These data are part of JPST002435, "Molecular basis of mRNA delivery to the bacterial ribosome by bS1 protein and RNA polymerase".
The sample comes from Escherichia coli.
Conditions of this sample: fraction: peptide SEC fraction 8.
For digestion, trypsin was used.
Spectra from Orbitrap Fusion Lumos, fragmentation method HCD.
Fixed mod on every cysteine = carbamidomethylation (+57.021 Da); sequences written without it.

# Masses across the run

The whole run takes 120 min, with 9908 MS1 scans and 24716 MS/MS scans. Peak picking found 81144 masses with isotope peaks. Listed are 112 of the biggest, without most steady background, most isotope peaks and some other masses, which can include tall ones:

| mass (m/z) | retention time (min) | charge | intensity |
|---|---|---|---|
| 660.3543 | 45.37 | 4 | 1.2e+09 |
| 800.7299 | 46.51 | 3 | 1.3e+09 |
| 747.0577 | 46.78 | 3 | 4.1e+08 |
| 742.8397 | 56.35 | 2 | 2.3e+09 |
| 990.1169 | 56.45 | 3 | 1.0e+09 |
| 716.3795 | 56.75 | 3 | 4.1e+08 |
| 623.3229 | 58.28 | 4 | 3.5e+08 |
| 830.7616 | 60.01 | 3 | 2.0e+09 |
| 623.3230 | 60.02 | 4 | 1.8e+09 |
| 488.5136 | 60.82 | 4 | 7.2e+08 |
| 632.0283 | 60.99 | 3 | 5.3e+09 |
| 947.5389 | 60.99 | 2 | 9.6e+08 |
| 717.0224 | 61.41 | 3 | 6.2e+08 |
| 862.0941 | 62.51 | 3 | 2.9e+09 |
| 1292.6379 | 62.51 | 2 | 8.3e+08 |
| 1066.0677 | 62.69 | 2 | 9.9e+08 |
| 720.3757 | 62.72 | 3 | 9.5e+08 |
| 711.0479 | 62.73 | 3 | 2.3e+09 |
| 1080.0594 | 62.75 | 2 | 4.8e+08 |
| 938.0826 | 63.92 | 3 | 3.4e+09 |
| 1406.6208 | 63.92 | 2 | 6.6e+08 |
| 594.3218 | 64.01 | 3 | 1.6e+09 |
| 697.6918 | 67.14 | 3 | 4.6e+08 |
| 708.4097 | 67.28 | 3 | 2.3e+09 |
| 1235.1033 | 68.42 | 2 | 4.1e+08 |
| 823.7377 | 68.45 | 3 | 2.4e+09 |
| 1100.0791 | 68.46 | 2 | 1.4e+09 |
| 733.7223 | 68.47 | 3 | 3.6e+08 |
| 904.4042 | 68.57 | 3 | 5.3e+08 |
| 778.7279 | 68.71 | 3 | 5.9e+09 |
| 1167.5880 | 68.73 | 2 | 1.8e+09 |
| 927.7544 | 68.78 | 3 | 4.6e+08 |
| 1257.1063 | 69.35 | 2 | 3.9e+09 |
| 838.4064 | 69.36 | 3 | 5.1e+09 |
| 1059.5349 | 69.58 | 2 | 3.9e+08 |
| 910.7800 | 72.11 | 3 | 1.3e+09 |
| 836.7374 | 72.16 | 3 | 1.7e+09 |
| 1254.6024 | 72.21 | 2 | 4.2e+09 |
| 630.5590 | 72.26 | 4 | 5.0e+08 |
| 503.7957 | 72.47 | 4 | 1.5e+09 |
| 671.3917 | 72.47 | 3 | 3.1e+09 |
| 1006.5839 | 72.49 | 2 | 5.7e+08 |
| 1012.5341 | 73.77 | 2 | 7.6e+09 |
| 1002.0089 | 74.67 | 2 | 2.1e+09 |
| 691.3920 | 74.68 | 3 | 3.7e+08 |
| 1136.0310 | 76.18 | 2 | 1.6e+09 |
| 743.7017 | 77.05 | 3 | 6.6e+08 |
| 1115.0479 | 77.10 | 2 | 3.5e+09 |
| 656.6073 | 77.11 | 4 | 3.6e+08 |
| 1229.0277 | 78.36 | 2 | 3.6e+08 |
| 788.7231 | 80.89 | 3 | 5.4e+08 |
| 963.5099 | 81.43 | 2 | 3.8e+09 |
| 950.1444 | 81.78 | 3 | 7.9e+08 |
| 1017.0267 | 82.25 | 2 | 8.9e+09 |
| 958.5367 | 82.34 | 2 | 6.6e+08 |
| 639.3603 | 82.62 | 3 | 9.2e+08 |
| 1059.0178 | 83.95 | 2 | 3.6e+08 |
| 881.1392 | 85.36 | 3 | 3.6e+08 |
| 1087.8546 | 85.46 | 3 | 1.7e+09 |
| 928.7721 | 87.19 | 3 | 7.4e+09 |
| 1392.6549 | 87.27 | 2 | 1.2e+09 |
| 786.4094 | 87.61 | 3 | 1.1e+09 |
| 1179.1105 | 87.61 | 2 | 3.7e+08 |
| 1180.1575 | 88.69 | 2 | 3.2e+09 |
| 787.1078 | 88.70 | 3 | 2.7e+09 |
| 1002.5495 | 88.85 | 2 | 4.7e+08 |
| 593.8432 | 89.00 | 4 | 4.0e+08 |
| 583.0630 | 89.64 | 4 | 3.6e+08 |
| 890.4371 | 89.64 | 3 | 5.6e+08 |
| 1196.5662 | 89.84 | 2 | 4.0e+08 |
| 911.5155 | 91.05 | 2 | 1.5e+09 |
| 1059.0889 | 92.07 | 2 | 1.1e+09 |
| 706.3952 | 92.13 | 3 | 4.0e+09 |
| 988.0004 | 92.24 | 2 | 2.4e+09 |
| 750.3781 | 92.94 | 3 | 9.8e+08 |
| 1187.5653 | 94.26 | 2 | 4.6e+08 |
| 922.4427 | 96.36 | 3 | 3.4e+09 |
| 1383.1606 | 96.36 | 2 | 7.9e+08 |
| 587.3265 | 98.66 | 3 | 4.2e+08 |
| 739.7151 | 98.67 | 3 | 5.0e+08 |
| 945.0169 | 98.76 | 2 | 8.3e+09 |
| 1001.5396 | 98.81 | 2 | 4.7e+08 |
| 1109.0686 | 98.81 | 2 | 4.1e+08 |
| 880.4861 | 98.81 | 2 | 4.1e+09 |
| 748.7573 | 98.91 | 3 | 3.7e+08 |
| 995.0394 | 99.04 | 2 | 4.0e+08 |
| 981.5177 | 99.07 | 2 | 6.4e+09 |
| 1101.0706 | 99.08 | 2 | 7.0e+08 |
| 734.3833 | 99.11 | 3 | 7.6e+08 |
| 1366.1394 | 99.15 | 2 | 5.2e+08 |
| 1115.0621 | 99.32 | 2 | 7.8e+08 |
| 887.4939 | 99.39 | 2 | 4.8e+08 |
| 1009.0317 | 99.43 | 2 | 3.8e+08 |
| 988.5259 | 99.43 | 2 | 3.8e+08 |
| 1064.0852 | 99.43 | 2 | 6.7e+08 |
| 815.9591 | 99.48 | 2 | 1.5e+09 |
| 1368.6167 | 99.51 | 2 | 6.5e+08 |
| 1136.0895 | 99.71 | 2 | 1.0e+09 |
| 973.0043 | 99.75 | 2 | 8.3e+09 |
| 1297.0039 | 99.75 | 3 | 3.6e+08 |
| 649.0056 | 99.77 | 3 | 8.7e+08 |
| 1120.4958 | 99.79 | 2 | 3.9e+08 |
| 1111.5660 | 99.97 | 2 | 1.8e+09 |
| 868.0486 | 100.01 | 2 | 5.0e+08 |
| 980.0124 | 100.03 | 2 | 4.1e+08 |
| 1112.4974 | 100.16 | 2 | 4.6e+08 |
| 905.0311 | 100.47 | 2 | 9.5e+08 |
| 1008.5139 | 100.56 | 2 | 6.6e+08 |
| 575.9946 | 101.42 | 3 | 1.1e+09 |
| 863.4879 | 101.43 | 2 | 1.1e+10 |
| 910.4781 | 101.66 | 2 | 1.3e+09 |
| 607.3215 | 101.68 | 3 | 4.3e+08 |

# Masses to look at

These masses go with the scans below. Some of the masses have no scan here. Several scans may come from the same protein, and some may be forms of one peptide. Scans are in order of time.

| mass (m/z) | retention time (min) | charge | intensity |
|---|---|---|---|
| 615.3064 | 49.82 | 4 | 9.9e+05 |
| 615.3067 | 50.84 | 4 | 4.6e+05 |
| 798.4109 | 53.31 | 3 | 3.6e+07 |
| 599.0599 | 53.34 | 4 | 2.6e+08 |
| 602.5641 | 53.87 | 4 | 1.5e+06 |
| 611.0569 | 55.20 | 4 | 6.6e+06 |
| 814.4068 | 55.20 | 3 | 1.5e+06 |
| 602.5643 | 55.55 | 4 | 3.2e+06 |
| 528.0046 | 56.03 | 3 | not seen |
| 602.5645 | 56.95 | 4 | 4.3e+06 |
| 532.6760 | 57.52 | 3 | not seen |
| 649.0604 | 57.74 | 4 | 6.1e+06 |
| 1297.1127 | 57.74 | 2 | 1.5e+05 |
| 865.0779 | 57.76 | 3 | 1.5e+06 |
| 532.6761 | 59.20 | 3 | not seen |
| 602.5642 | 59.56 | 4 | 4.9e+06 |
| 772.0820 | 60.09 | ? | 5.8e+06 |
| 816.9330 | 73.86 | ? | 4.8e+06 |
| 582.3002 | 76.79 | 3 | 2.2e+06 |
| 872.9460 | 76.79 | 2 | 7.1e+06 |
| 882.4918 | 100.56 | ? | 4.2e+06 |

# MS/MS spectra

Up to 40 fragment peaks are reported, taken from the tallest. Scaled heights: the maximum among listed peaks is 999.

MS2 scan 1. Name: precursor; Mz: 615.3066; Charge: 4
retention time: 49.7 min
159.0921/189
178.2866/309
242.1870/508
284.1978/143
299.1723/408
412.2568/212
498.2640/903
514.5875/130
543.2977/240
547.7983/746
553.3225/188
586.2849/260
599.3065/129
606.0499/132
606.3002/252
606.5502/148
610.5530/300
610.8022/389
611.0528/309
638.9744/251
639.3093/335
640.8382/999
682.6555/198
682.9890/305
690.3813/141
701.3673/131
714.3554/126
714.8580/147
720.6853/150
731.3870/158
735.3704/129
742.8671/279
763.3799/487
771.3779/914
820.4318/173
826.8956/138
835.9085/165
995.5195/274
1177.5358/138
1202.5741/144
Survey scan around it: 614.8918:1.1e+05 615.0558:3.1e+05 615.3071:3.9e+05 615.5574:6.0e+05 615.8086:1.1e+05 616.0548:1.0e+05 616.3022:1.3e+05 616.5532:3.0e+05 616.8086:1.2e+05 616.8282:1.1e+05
Peptide: IGQLMGTSQGGM(+15.99)WVGTFHGLAHR via the M+1 peak (confident)
What each peak is:
159.0921/189 imm. W
178.2866/309 unknown
242.1870/508 unknown
284.1978/143 unknown
299.1723/408 b3
412.2568/212 b4
498.2640/903 y9^2
514.5875/130 y14^3
543.2977/240 b5
547.7983/746 y10^2
553.3225/188 y5
586.2849/260 y16^3
599.3065/129 unknown
606.0499/132 unknown
606.3002/252 unknown
606.5502/148 unknown
610.5530/300 p-H2O^4
610.8022/389 p-NH3^4
611.0528/309 p-NH3^4 M+1
638.9744/251 y18^3
639.3093/335 y18^3 M+1
640.8382/999 y11^2
682.6555/198 y19^3
682.9890/305 y19^3 M+1
690.3813/141 y6
701.3673/131 b7
714.3554/126 y12^2
714.8580/147 y12^2 M+1
720.6853/150 unknown
731.3870/158 unknown
735.3704/129 unknown
742.8671/279 y13^2
763.3799/487 unknown
771.3779/914 y14^2
820.4318/173 y7-NH3
826.8956/138 y15-NH3^2
835.9085/165 unknown
995.5195/274 y9
1177.5358/138 b12
1202.5741/144 unknown

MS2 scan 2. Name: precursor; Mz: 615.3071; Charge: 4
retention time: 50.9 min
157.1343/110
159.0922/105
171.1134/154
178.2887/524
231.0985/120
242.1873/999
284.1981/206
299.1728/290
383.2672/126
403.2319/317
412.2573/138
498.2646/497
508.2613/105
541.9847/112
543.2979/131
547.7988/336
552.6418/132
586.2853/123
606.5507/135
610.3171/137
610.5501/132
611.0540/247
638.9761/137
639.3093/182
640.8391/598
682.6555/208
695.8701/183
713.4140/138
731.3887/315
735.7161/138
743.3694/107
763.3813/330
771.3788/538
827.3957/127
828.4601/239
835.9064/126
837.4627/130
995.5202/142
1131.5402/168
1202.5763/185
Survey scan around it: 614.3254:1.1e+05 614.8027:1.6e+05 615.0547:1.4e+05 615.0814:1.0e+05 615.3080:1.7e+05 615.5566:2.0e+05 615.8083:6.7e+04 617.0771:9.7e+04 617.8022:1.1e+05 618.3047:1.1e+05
Peptide: IGQLMGTSQGGM(+15.99)WVGTFHGLAHR via the M+1 peak (leaning); else IGQLM(+15.99)GTSQGGMWVGTFHGLAHR via the M+1 peak (doubtful)
Same sequence; the site is what is uncertain.
What each peak is (top candidate):
157.1343/110 unknown
159.0922/105 imm. W
171.1134/154 b2
178.2887/524 unknown
231.0985/120 unknown
242.1873/999 unknown
284.1981/206 unknown
299.1728/290 b3
383.2672/126 unknown
403.2319/317 unknown
412.2573/138 b4
498.2646/497 y9^2
508.2613/105 unknown
541.9847/112 unknown
543.2979/131 b5
547.7988/336 y10^2
552.6418/132 unknown
586.2853/123 y16^3
606.5507/135 unknown
610.3171/137 unknown
610.5501/132 p-H2O^4
611.0540/247 unknown
638.9761/137 y18^3
639.3093/182 y18^3 M+1
640.8391/598 y11^2
682.6555/208 y19^3
695.8701/183 unknown
713.4140/138 unknown
731.3887/315 unknown
735.7161/138 unknown
743.3694/107 unknown
763.3813/330 unknown
771.3788/538 y14^2
827.3957/127 unknown
828.4601/239 unknown
835.9064/126 unknown
837.4627/130 unknown
995.5202/142 y9
1131.5402/168 unknown
1202.5763/185 unknown

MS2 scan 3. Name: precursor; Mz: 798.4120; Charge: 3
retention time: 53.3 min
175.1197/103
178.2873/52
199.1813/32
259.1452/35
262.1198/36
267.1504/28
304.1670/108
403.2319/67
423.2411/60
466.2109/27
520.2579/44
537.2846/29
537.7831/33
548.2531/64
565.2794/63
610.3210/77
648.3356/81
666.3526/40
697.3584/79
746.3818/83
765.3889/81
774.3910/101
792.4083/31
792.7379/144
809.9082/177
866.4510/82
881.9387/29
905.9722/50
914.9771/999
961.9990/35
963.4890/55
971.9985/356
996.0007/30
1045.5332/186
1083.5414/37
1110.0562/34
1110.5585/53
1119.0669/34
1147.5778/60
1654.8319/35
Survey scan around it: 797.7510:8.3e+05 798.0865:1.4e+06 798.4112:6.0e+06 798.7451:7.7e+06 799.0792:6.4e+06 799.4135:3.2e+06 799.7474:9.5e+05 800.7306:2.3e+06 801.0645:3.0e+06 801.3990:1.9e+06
Peptide: VGFFNPIASEKEEGTRLDLDR (confident)
What each peak is:
175.1197/103 y1
178.2873/52 unknown
199.1813/32 unknown
259.1452/35 unknown
262.1198/36 internal FN
267.1504/28 unknown
304.1670/108 b3
403.2319/67 y3
423.2411/60 unknown
466.2109/27 internal GFFN
520.2579/44 unknown
537.2846/29 a5
537.7831/33 y9^2
548.2531/64 b5-NH3
565.2794/63 b5
610.3210/77 unknown
648.3356/81 unknown
666.3526/40 y11^2
697.3584/79 y18^3
746.3818/83 y19^3
765.3889/81 y13-H2O^2
774.3910/101 y13^2
792.4083/31 p-H2O^3
792.7379/144 p-NH3^3
809.9082/177 y14^2
866.4510/82 y15^2
881.9387/29 b16^2
905.9722/50 y16-H2O^2
914.9771/999 y16^2
961.9990/35 unknown
963.4890/55 y17-NH3^2
971.9985/356 y17^2
996.0007/30 b18^2
1045.5332/186 y18^2
1083.5414/37 unknown
1110.0562/34 b20^2
1110.5585/53 y19-NH3^2
1119.0669/34 y19^2
1147.5778/60 y20^2
1654.8319/35 unknown

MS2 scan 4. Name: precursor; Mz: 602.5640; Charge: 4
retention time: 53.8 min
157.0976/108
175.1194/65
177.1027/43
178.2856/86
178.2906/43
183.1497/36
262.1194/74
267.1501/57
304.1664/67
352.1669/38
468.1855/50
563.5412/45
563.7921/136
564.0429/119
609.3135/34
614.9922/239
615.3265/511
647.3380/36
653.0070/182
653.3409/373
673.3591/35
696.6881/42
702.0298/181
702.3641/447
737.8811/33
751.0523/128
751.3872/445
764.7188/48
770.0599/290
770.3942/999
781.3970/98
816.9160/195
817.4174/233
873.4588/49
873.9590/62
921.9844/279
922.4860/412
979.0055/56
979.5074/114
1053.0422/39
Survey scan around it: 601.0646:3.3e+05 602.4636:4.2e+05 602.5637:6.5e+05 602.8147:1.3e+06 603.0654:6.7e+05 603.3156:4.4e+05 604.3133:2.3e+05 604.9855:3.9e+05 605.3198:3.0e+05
Peptide: no reliable match

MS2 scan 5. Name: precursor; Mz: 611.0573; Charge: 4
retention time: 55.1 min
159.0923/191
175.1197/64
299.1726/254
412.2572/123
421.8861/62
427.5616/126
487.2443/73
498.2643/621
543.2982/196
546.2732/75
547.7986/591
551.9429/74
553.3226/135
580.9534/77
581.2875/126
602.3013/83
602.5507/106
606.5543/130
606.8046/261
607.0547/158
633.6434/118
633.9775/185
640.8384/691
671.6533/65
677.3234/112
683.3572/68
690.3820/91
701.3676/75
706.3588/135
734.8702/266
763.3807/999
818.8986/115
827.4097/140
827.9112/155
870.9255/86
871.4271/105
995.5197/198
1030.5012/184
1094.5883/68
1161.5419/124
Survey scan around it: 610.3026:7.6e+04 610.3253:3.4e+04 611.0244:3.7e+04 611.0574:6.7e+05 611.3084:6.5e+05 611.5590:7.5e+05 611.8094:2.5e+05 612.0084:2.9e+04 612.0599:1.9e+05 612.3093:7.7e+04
Peptide: IGQLMGTSQGGMWVGTFHGLAHR (confident)
What each peak is:
159.0923/191 imm. W
175.1197/64 y1
299.1726/254 b3
412.2572/123 b4
421.8861/62 unknown
427.5616/126 y11^3
487.2443/73 unknown
498.2643/621 y9^2
543.2982/196 b5
546.2732/75 unknown
547.7986/591 y10^2
551.9429/74 y15^3
553.3226/135 y5
580.9534/77 y16^3
581.2875/126 y16^3 M+1
602.3013/83 unknown
602.5507/106 unknown
606.5543/130 p-H2O^4
606.8046/261 p-NH3^4
607.0547/158 p-NH3^4 M+1
633.6434/118 y18^3
633.9775/185 y18^3 M+1
640.8384/691 y11^2
671.6533/65 unknown
677.3234/112 y19^3
683.3572/68 b7-H2O
690.3820/91 y6
701.3676/75 b7
706.3588/135 y12^2
734.8702/266 y13^2
763.3807/999 y14^2
818.8986/115 y15-NH3^2
827.4097/140 y15^2
827.9112/155 y15^2 M+1
870.9255/86 y16^2
871.4271/105 y16^2 M+1
995.5197/198 y9
1030.5012/184 b11
1094.5883/68 y10
1161.5419/124 b12

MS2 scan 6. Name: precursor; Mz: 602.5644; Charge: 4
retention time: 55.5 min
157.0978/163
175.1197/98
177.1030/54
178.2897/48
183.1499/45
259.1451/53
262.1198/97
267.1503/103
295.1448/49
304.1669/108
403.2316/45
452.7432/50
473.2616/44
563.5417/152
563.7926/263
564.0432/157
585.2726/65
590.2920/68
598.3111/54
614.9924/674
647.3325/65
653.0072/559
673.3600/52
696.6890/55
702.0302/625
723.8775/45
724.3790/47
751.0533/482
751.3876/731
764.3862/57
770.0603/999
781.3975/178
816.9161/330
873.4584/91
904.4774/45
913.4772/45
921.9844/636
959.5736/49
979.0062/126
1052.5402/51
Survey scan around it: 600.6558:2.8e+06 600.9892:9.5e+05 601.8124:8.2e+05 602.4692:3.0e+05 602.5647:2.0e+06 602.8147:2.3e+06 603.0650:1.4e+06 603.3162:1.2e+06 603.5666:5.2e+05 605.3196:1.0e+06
Peptide: VGFFNPIASEKE(+14.02)EGTRLDLDR (tentative); else VGFFNPIASEKEE(+14.02)GTRLDLDR (tentative); else VGFFNPIASEK(+14.02)EEGTRLDLDR (doubtful)
Same sequence; the site is what is uncertain.
What each peak is (top candidate):
157.0978/163 b2
175.1197/98 y1
177.1030/54 unknown
178.2897/48 unknown
183.1499/45 unknown
259.1451/53 unknown
262.1198/97 internal FN
267.1503/103 internal FF-CO
295.1448/49 internal FF
304.1669/108 b3
403.2316/45 y3
452.7432/50 unknown
473.2616/44 y8^2
563.5417/152 y19^4
563.7926/263 y19^4 M+1
564.0432/157 y19^4 M+2
585.2726/65 unknown
590.2920/68 unknown
598.3111/54 p-NH3^4
614.9924/674 y16^3
647.3325/65 unknown
653.0072/559 y17^3
673.3600/52 y11^2
696.6890/55 unknown
702.0302/625 y18^3
723.8775/45 unknown
724.3790/47 unknown
751.0533/482 y19^3
751.3876/731 y19^3 M+1
764.3862/57 unknown
770.0603/999 y20^3
781.3975/178 y13^2
816.9161/330 y14^2
873.4584/91 y15^2
904.4774/45 unknown
913.4772/45 y16-NH3^2
921.9844/636 y16^2
959.5736/49 unknown
979.0062/126 y17^2
1052.5402/51 y18^2

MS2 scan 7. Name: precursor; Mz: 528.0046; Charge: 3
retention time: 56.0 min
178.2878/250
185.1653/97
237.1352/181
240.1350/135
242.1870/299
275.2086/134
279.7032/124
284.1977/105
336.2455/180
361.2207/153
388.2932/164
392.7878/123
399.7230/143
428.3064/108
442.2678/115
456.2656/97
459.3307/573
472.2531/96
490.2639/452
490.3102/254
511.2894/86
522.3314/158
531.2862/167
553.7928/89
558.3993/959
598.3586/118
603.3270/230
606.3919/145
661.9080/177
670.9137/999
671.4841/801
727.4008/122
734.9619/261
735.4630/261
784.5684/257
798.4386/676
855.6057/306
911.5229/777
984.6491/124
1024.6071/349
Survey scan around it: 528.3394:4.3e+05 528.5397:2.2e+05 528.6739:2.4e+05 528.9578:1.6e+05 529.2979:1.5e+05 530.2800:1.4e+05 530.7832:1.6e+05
Peptide: LKENLEALLVALKK (confident)
What each peak is:
178.2878/250 unknown
185.1653/97 unknown
237.1352/181 unknown
240.1350/135 unknown
242.1870/299 b2
275.2086/134 y2
279.7032/124 y5^2
284.1977/105 internal LVA
336.2455/180 y6^2
361.2207/153 unknown
388.2932/164 y3
392.7878/123 y7^2
399.7230/143 b7^2
428.3064/108 y8^2
442.2678/115 unknown
456.2656/97 b8^2
459.3307/573 y4
472.2531/96 unknown
490.2639/452 unknown
490.3102/254 y13^3
511.2894/86 unknown
522.3314/158 p-NH3^3
531.2862/167 unknown
553.7928/89 unknown
558.3993/959 y5
598.3586/118 b5
603.3270/230 unknown
606.3919/145 y11^2
661.9080/177 y12-H2O^2
670.9137/999 y12^2
671.4841/801 y6
727.4008/122 b6
734.9619/261 y13^2
735.4630/261 y13^2 M+1
784.5684/257 y7
798.4386/676 b7
855.6057/306 y8
911.5229/777 b8
984.6491/124 y9
1024.6071/349 b9

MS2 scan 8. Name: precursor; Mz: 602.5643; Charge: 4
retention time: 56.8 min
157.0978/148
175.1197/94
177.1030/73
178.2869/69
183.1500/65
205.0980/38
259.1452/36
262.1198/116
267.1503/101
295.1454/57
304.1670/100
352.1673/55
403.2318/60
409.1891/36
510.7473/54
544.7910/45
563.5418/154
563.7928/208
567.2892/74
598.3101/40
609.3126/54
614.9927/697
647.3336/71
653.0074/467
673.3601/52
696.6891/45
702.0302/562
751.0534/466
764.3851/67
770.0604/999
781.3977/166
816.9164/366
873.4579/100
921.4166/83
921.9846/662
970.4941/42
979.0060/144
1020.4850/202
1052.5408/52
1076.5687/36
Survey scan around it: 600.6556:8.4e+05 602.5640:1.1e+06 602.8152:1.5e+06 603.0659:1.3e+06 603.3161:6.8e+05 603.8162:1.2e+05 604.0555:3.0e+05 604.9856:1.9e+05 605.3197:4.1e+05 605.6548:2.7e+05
Peptide: VGFFNPIASEKEE(+14.02)GTRLDLDR (tentative); else VGFFNPIASEKEEGTR(+14.02)LDLDR (doubtful); else VGFFNPIASEKEEGTRLD(+14.02)LDR (doubtful)
Same sequence; the site is what is uncertain.
What each peak is (top candidate):
157.0978/148 b2
175.1197/94 y1
177.1030/73 internal GF-CO
178.2869/69 unknown
183.1500/65 unknown
205.0980/38 internal GF
259.1452/36 unknown
262.1198/116 internal FN
267.1503/101 internal FF-CO
295.1454/57 internal FF
304.1670/100 b3
352.1673/55 internal GFF
403.2318/60 y3
409.1891/36 internal FFN
510.7473/54 unknown
544.7910/45 y9^2
563.5418/154 y19^4
563.7928/208 y19^4 M+1
567.2892/74 unknown
598.3101/40 p-NH3^4
609.3126/54 y10^2
614.9927/697 y16^3
647.3336/71 unknown
653.0074/467 y17^3
673.3601/52 y11^2
696.6891/45 unknown
702.0302/562 y18^3
751.0534/466 y19^3
764.3851/67 unknown
770.0604/999 y20^3
781.3977/166 y13^2
816.9164/366 y14^2
873.4579/100 y15^2
921.4166/83 unknown
921.9846/662 y16^2
970.4941/42 y17-NH3^2
979.0060/144 y17^2
1020.4850/202 unknown
1052.5408/52 y18^2
1076.5687/36 unknown

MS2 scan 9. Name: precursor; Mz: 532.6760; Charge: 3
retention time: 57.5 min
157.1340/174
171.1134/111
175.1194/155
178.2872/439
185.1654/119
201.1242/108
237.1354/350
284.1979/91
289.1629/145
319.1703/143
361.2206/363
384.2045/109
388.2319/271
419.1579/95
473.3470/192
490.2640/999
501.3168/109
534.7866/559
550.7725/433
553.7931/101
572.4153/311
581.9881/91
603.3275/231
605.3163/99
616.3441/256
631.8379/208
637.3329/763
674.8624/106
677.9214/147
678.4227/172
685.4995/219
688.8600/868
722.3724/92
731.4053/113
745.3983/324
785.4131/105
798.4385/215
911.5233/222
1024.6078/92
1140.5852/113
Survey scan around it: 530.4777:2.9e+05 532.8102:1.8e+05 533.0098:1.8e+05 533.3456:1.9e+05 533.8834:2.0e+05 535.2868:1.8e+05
Peptide: LKENLEALLVALK(+14.02)K (doubtful)
What each peak is:
157.1340/174 unknown
171.1134/111 unknown
175.1194/155 unknown
178.2872/439 unknown
185.1654/119 unknown
201.1242/108 unknown
237.1354/350 unknown
284.1979/91 unknown
289.1629/145 unknown
319.1703/143 unknown
361.2206/363 unknown
384.2045/109 unknown
388.2319/271 unknown
419.1579/95 unknown
473.3470/192 y4
490.2640/999 unknown
501.3168/109 unknown
534.7866/559 unknown
550.7725/433 unknown
553.7931/101 unknown
572.4153/311 y5
581.9881/91 unknown
603.3275/231 unknown
605.3163/99 unknown
616.3441/256 unknown
631.8379/208 unknown
637.3329/763 unknown
674.8624/106 unknown
677.9214/147 y12^2
678.4227/172 y12^2 M+1
685.4995/219 y6
688.8600/868 unknown
722.3724/92 unknown
731.4053/113 unknown
745.3983/324 unknown
785.4131/105 unknown
798.4385/215 b7
911.5233/222 b8
1024.6078/92 b9
1140.5852/113 unknown

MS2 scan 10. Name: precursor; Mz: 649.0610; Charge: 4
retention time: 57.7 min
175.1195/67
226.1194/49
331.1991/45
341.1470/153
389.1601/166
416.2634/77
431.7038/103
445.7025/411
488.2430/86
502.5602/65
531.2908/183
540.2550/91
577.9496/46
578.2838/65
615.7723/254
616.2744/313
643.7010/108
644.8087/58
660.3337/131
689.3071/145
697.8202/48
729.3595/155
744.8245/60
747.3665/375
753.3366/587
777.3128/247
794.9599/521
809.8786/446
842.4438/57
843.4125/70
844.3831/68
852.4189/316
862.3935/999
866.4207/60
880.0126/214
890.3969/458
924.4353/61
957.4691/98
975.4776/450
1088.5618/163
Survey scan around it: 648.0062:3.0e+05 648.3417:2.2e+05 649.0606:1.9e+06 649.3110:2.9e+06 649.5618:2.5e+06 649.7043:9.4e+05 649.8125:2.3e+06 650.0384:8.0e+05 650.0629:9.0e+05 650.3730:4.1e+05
Peptide: AHHMDANLPQDFQILDSEDQLR (confident)
What each peak is:
175.1195/67 y1
226.1194/49 internal PQ
331.1991/45 unknown
341.1470/153 internal PQD
389.1601/166 b7^2
416.2634/77 y3
431.7038/103 y7^2
445.7025/411 b8^2
488.2430/86 y8^2
502.5602/65 b13^3
531.2908/183 y4
540.2550/91 b14^3
577.9496/46 b15^3
578.2838/65 b15^3 M+1
615.7723/254 b11^2
616.2744/313 internal PQDFQ
643.7010/108 unknown
644.8087/58 p-NH3^4
660.3337/131 y5
689.3071/145 b12^2
697.8202/48 unknown
729.3595/155 y6-H2O
744.8245/60 b13-NH3^2
747.3665/375 y6
753.3366/587 b13^2
777.3128/247 b7
794.9599/521 unknown
809.8786/446 b14^2
842.4438/57 unknown
843.4125/70 y14-H2O^2
844.3831/68 y7-H2O
852.4189/316 y14^2
862.3935/999 y7
866.4207/60 b15^2
880.0126/214 unknown
890.3969/458 b8
924.4353/61 unknown
957.4691/98 y8-H2O
975.4776/450 y8
1088.5618/163 y9

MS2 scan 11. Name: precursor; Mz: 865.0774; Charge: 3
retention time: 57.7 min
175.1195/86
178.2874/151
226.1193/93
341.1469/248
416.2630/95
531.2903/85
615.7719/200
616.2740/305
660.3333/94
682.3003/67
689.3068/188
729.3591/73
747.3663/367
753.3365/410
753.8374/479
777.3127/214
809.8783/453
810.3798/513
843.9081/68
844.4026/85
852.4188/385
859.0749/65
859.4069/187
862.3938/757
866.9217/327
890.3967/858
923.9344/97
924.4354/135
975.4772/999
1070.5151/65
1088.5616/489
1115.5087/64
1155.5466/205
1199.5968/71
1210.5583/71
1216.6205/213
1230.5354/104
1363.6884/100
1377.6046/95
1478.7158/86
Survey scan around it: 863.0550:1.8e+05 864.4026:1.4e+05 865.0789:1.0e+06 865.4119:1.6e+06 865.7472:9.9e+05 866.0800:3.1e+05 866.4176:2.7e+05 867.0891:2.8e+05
The same neutral mass as scan 10, in a different charge state and at about the same time. Shared peaks include that scan's y3, y4, y5, y6, y7, y8, y9 and y14^2.
Peptide: AHHMDANLPQDFQILDSEDQLR (confident)
What each peak is:
175.1195/86 y1
178.2874/151 unknown
226.1193/93 internal PQ
341.1469/248 internal PQD
416.2630/95 y3
531.2903/85 y4
615.7719/200 b11^2
616.2740/305 internal PQDFQ
660.3333/94 y5
682.3003/67 unknown
689.3068/188 b12^2
729.3591/73 y6-H2O
747.3663/367 y6
753.3365/410 b13^2
753.8374/479 b13^2 M+1
777.3127/214 b7
809.8783/453 b14^2
810.3798/513 b14^2 M+1
843.9081/68 y14-NH3^2
844.4026/85 y14-NH3^2 M+1
852.4188/385 y14^2
859.0749/65 p-H2O^3
859.4069/187 p-NH3^3
862.3938/757 y7
866.9217/327 unknown
890.3967/858 b8
923.9344/97 b16^2
924.4354/135 b16^2 M+1
975.4772/999 y8
1070.5151/65 unknown
1088.5616/489 y9
1115.5087/64 b10
1155.5466/205 unknown
1199.5968/71 y10-NH3
1210.5583/71 unknown
1216.6205/213 y10
1230.5354/104 b11
1363.6884/100 y11
1377.6046/95 b12
1478.7158/86 y12

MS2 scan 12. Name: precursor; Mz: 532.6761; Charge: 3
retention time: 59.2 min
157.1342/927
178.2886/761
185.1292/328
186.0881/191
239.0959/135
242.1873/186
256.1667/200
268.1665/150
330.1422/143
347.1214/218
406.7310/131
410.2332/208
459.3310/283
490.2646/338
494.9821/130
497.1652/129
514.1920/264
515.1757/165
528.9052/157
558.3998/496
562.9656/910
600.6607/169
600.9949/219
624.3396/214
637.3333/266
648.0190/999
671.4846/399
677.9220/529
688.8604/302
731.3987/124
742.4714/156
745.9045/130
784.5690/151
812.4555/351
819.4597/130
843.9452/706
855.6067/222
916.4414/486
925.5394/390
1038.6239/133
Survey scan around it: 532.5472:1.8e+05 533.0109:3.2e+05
Peptide: LKENLE(+14.02)ALLVALKK (doubtful); else LKE(+14.02)NLEALLVALKK (doubtful)
Same sequence; the site is what is uncertain.
What each peak is (top candidate):
157.1342/927 unknown
178.2886/761 unknown
185.1292/328 unknown
186.0881/191 unknown
239.0959/135 unknown
242.1873/186 b2
256.1667/200 unknown
268.1665/150 unknown
330.1422/143 unknown
347.1214/218 unknown
406.7310/131 b7^2
410.2332/208 unknown
459.3310/283 y4
490.2646/338 unknown
494.9821/130 y13^3
497.1652/129 unknown
514.1920/264 unknown
515.1757/165 unknown
528.9052/157 unknown
558.3998/496 y5
562.9656/910 unknown
600.6607/169 unknown
600.9949/219 unknown
624.3396/214 unknown
637.3333/266 unknown
648.0190/999 unknown
671.4846/399 y6
677.9220/529 y12^2
688.8604/302 unknown
731.3987/124 unknown
742.4714/156 unknown
745.9045/130 unknown
784.5690/151 y7
812.4555/351 b7
819.4597/130 unknown
843.9452/706 unknown
855.6067/222 y8
916.4414/486 unknown
925.5394/390 b8
1038.6239/133 b9

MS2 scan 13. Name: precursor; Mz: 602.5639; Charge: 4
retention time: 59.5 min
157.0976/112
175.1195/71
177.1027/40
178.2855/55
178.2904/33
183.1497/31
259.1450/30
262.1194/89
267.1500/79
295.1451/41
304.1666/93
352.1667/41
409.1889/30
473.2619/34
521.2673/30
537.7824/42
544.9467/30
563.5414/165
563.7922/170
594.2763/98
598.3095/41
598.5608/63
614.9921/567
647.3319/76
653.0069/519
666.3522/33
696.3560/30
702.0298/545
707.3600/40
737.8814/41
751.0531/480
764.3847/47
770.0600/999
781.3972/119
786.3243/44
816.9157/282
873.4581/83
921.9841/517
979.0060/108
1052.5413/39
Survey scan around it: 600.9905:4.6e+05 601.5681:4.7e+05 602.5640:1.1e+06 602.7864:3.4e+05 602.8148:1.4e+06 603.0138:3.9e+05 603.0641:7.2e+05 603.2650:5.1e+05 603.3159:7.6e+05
Against scan 3, this peptide measures about 14.01 Da heavier. The peaks in common include scan 3's b3, y1, y9^2 and y11^2. Moved by the same mass, divided by the ion's charge: scan 3's y13^2 to 781.3972, y14^2 to 816.9157, y15^2 to 873.4581, y16^2 to 921.9841, y17^2 to 979.0060.
Peptide: VGFFNPIASE(+14.02)KEEGTRLDLDR (leaning); else VGFFNPIASEKE(+14.02)EGTRLDLDR (doubtful)
Same sequence; the site is what is uncertain.
What each peak is (top candidate):
157.0976/112 b2
175.1195/71 y1
177.1027/40 unknown
178.2855/55 unknown
178.2904/33 unknown
183.1497/31 unknown
259.1450/30 unknown
262.1194/89 internal FN
267.1500/79 internal FF-CO
295.1451/41 internal FF
304.1666/93 b3
352.1667/41 internal GFF
409.1889/30 internal FFN
473.2619/34 y8^2
521.2673/30 y13^3
537.7824/42 y9^2
544.9467/30 y14^3
563.5414/165 y19^4
563.7922/170 y19^4 M+1
594.2763/98 unknown
598.3095/41 p-NH3^4
598.5608/63 p-NH3^4 M+1
614.9921/567 y16^3
647.3319/76 unknown
653.0069/519 y17^3
666.3522/33 y11^2
696.3560/30 unknown
702.0298/545 y18^3
707.3600/40 unknown
737.8814/41 y12^2
751.0531/480 y19^3
764.3847/47 unknown
770.0600/999 y20^3
781.3972/119 y13^2
786.3243/44 unknown
816.9157/282 y14^2
873.4581/83 y15^2
921.9841/517 y16^2
979.0060/108 y17^2
1052.5413/39 y18^2

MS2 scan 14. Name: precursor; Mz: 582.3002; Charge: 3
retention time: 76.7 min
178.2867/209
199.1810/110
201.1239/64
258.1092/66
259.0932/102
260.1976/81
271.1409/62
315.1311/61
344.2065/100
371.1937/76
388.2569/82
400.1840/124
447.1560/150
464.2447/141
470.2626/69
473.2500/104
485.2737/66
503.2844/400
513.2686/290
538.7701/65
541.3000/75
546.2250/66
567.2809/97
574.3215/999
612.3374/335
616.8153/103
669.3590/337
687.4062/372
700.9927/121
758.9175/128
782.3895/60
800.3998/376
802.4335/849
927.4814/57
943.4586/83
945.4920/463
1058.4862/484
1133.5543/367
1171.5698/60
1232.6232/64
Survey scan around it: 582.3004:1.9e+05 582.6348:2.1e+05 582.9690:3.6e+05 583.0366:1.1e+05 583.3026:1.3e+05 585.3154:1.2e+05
Peptide: AAGAELVGME(+14.02)DLADQIK (fairly confident)
What each peak is:
178.2867/209 unknown
199.1810/110 unknown
201.1239/64 unknown
258.1092/66 internal GAE
259.0932/102 internal E(+14.02)D
260.1976/81 y2
271.1409/62 b4
315.1311/61 internal ADQ
344.2065/100 y6^2
371.1937/76 internal GAEL
388.2569/82 y3
400.1840/124 b5
447.1560/150 internal GME(+14.02)D
464.2447/141 y8-H2O^2
470.2626/69 unknown
473.2500/104 y8^2
485.2737/66 y4-H2O
503.2844/400 y4
513.2686/290 b6
538.7701/65 y9^2
541.3000/75 unknown
546.2250/66 unknown
567.2809/97 y10^2
574.3215/999 y5
612.3374/335 b7
616.8153/103 y11^2
669.3590/337 b8
687.4062/372 y6
700.9927/121 unknown
758.9175/128 unknown
782.3895/60 b9-H2O
800.3998/376 b9
802.4335/849 y7
927.4814/57 y8-H2O
943.4586/83 b10
945.4920/463 y8
1058.4862/484 b11
1133.5543/367 y10
1171.5698/60 b12
1232.6232/64 y11

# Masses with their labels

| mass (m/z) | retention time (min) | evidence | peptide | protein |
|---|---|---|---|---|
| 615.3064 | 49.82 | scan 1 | IGQLMGTSQGGM(+15.99)WVGTFHGLAHR via the M+1 peak | uvrD |
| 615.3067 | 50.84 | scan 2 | IGQLMGTSQGGM(+15.99)WVGTFHGLAHR via the M+1 peak (site uncertain) | uvrD |
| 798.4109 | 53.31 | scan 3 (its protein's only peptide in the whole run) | VGFFNPIASEKEEGTRLDLDR | rpsP (rests on one peptide) |
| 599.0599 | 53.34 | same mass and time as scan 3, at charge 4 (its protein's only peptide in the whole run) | VGFFNPIASEKEEGTRLDLDR | rpsP (rests on one peptide) |
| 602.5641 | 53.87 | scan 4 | not assigned | - |
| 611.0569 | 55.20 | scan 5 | IGQLMGTSQGGMWVGTFHGLAHR | uvrD |
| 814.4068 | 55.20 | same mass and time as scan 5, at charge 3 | IGQLMGTSQGGMWVGTFHGLAHR | uvrD |
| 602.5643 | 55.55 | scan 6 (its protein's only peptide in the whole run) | VGFFNPIASEKE(+14.02)EGTRLDLDR (only a guess) | rpsP, if the peptide is right (rests on one peptide) |
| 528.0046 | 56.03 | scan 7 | LKENLEALLVALKK | rplA |
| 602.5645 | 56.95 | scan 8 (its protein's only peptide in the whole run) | VGFFNPIASEKEE(+14.02)GTRLDLDR (only a guess) | rpsP, if the peptide is right (rests on one peptide) |
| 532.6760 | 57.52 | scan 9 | LKENLEALLVALK(+14.02)K (only a guess) | rplA, if the peptide is right |
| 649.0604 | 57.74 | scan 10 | AHHMDANLPQDFQILDSEDQLR | uvrD |
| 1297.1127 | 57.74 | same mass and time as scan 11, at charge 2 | AHHMDANLPQDFQILDSEDQLR | uvrD |
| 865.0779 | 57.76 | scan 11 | AHHMDANLPQDFQILDSEDQLR | uvrD |
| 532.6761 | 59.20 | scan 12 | LKENLE(+14.02)ALLVALKK (only a guess) | rplA, if the peptide is right |
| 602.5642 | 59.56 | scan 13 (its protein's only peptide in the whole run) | VGFFNPIASE(+14.02)KEEGTRLDLDR (site uncertain) | rpsP (rests on one peptide) |
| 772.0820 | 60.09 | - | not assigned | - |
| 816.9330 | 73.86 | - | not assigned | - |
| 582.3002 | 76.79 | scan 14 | AAGAELVGME(+14.02)DLADQIK | rplA |
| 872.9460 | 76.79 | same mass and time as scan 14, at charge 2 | AAGAELVGME(+14.02)DLADQIK | rplA |
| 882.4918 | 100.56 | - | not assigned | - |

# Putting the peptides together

- Scans 1, 2, 5, 10 and 11: 2 peptides of DNA helicase II (uvrD, P03018). These scans cover residues 74-96 and 100-121 of its 720 residues.
- Scans 7 and 14: 2 peptides of Large ribosomal subunit protein uL1 (rplA, P0A7L2). These scans cover residues 89-105 and 185-198 of its 234 residues. Scans 9 and 12 may belong here too.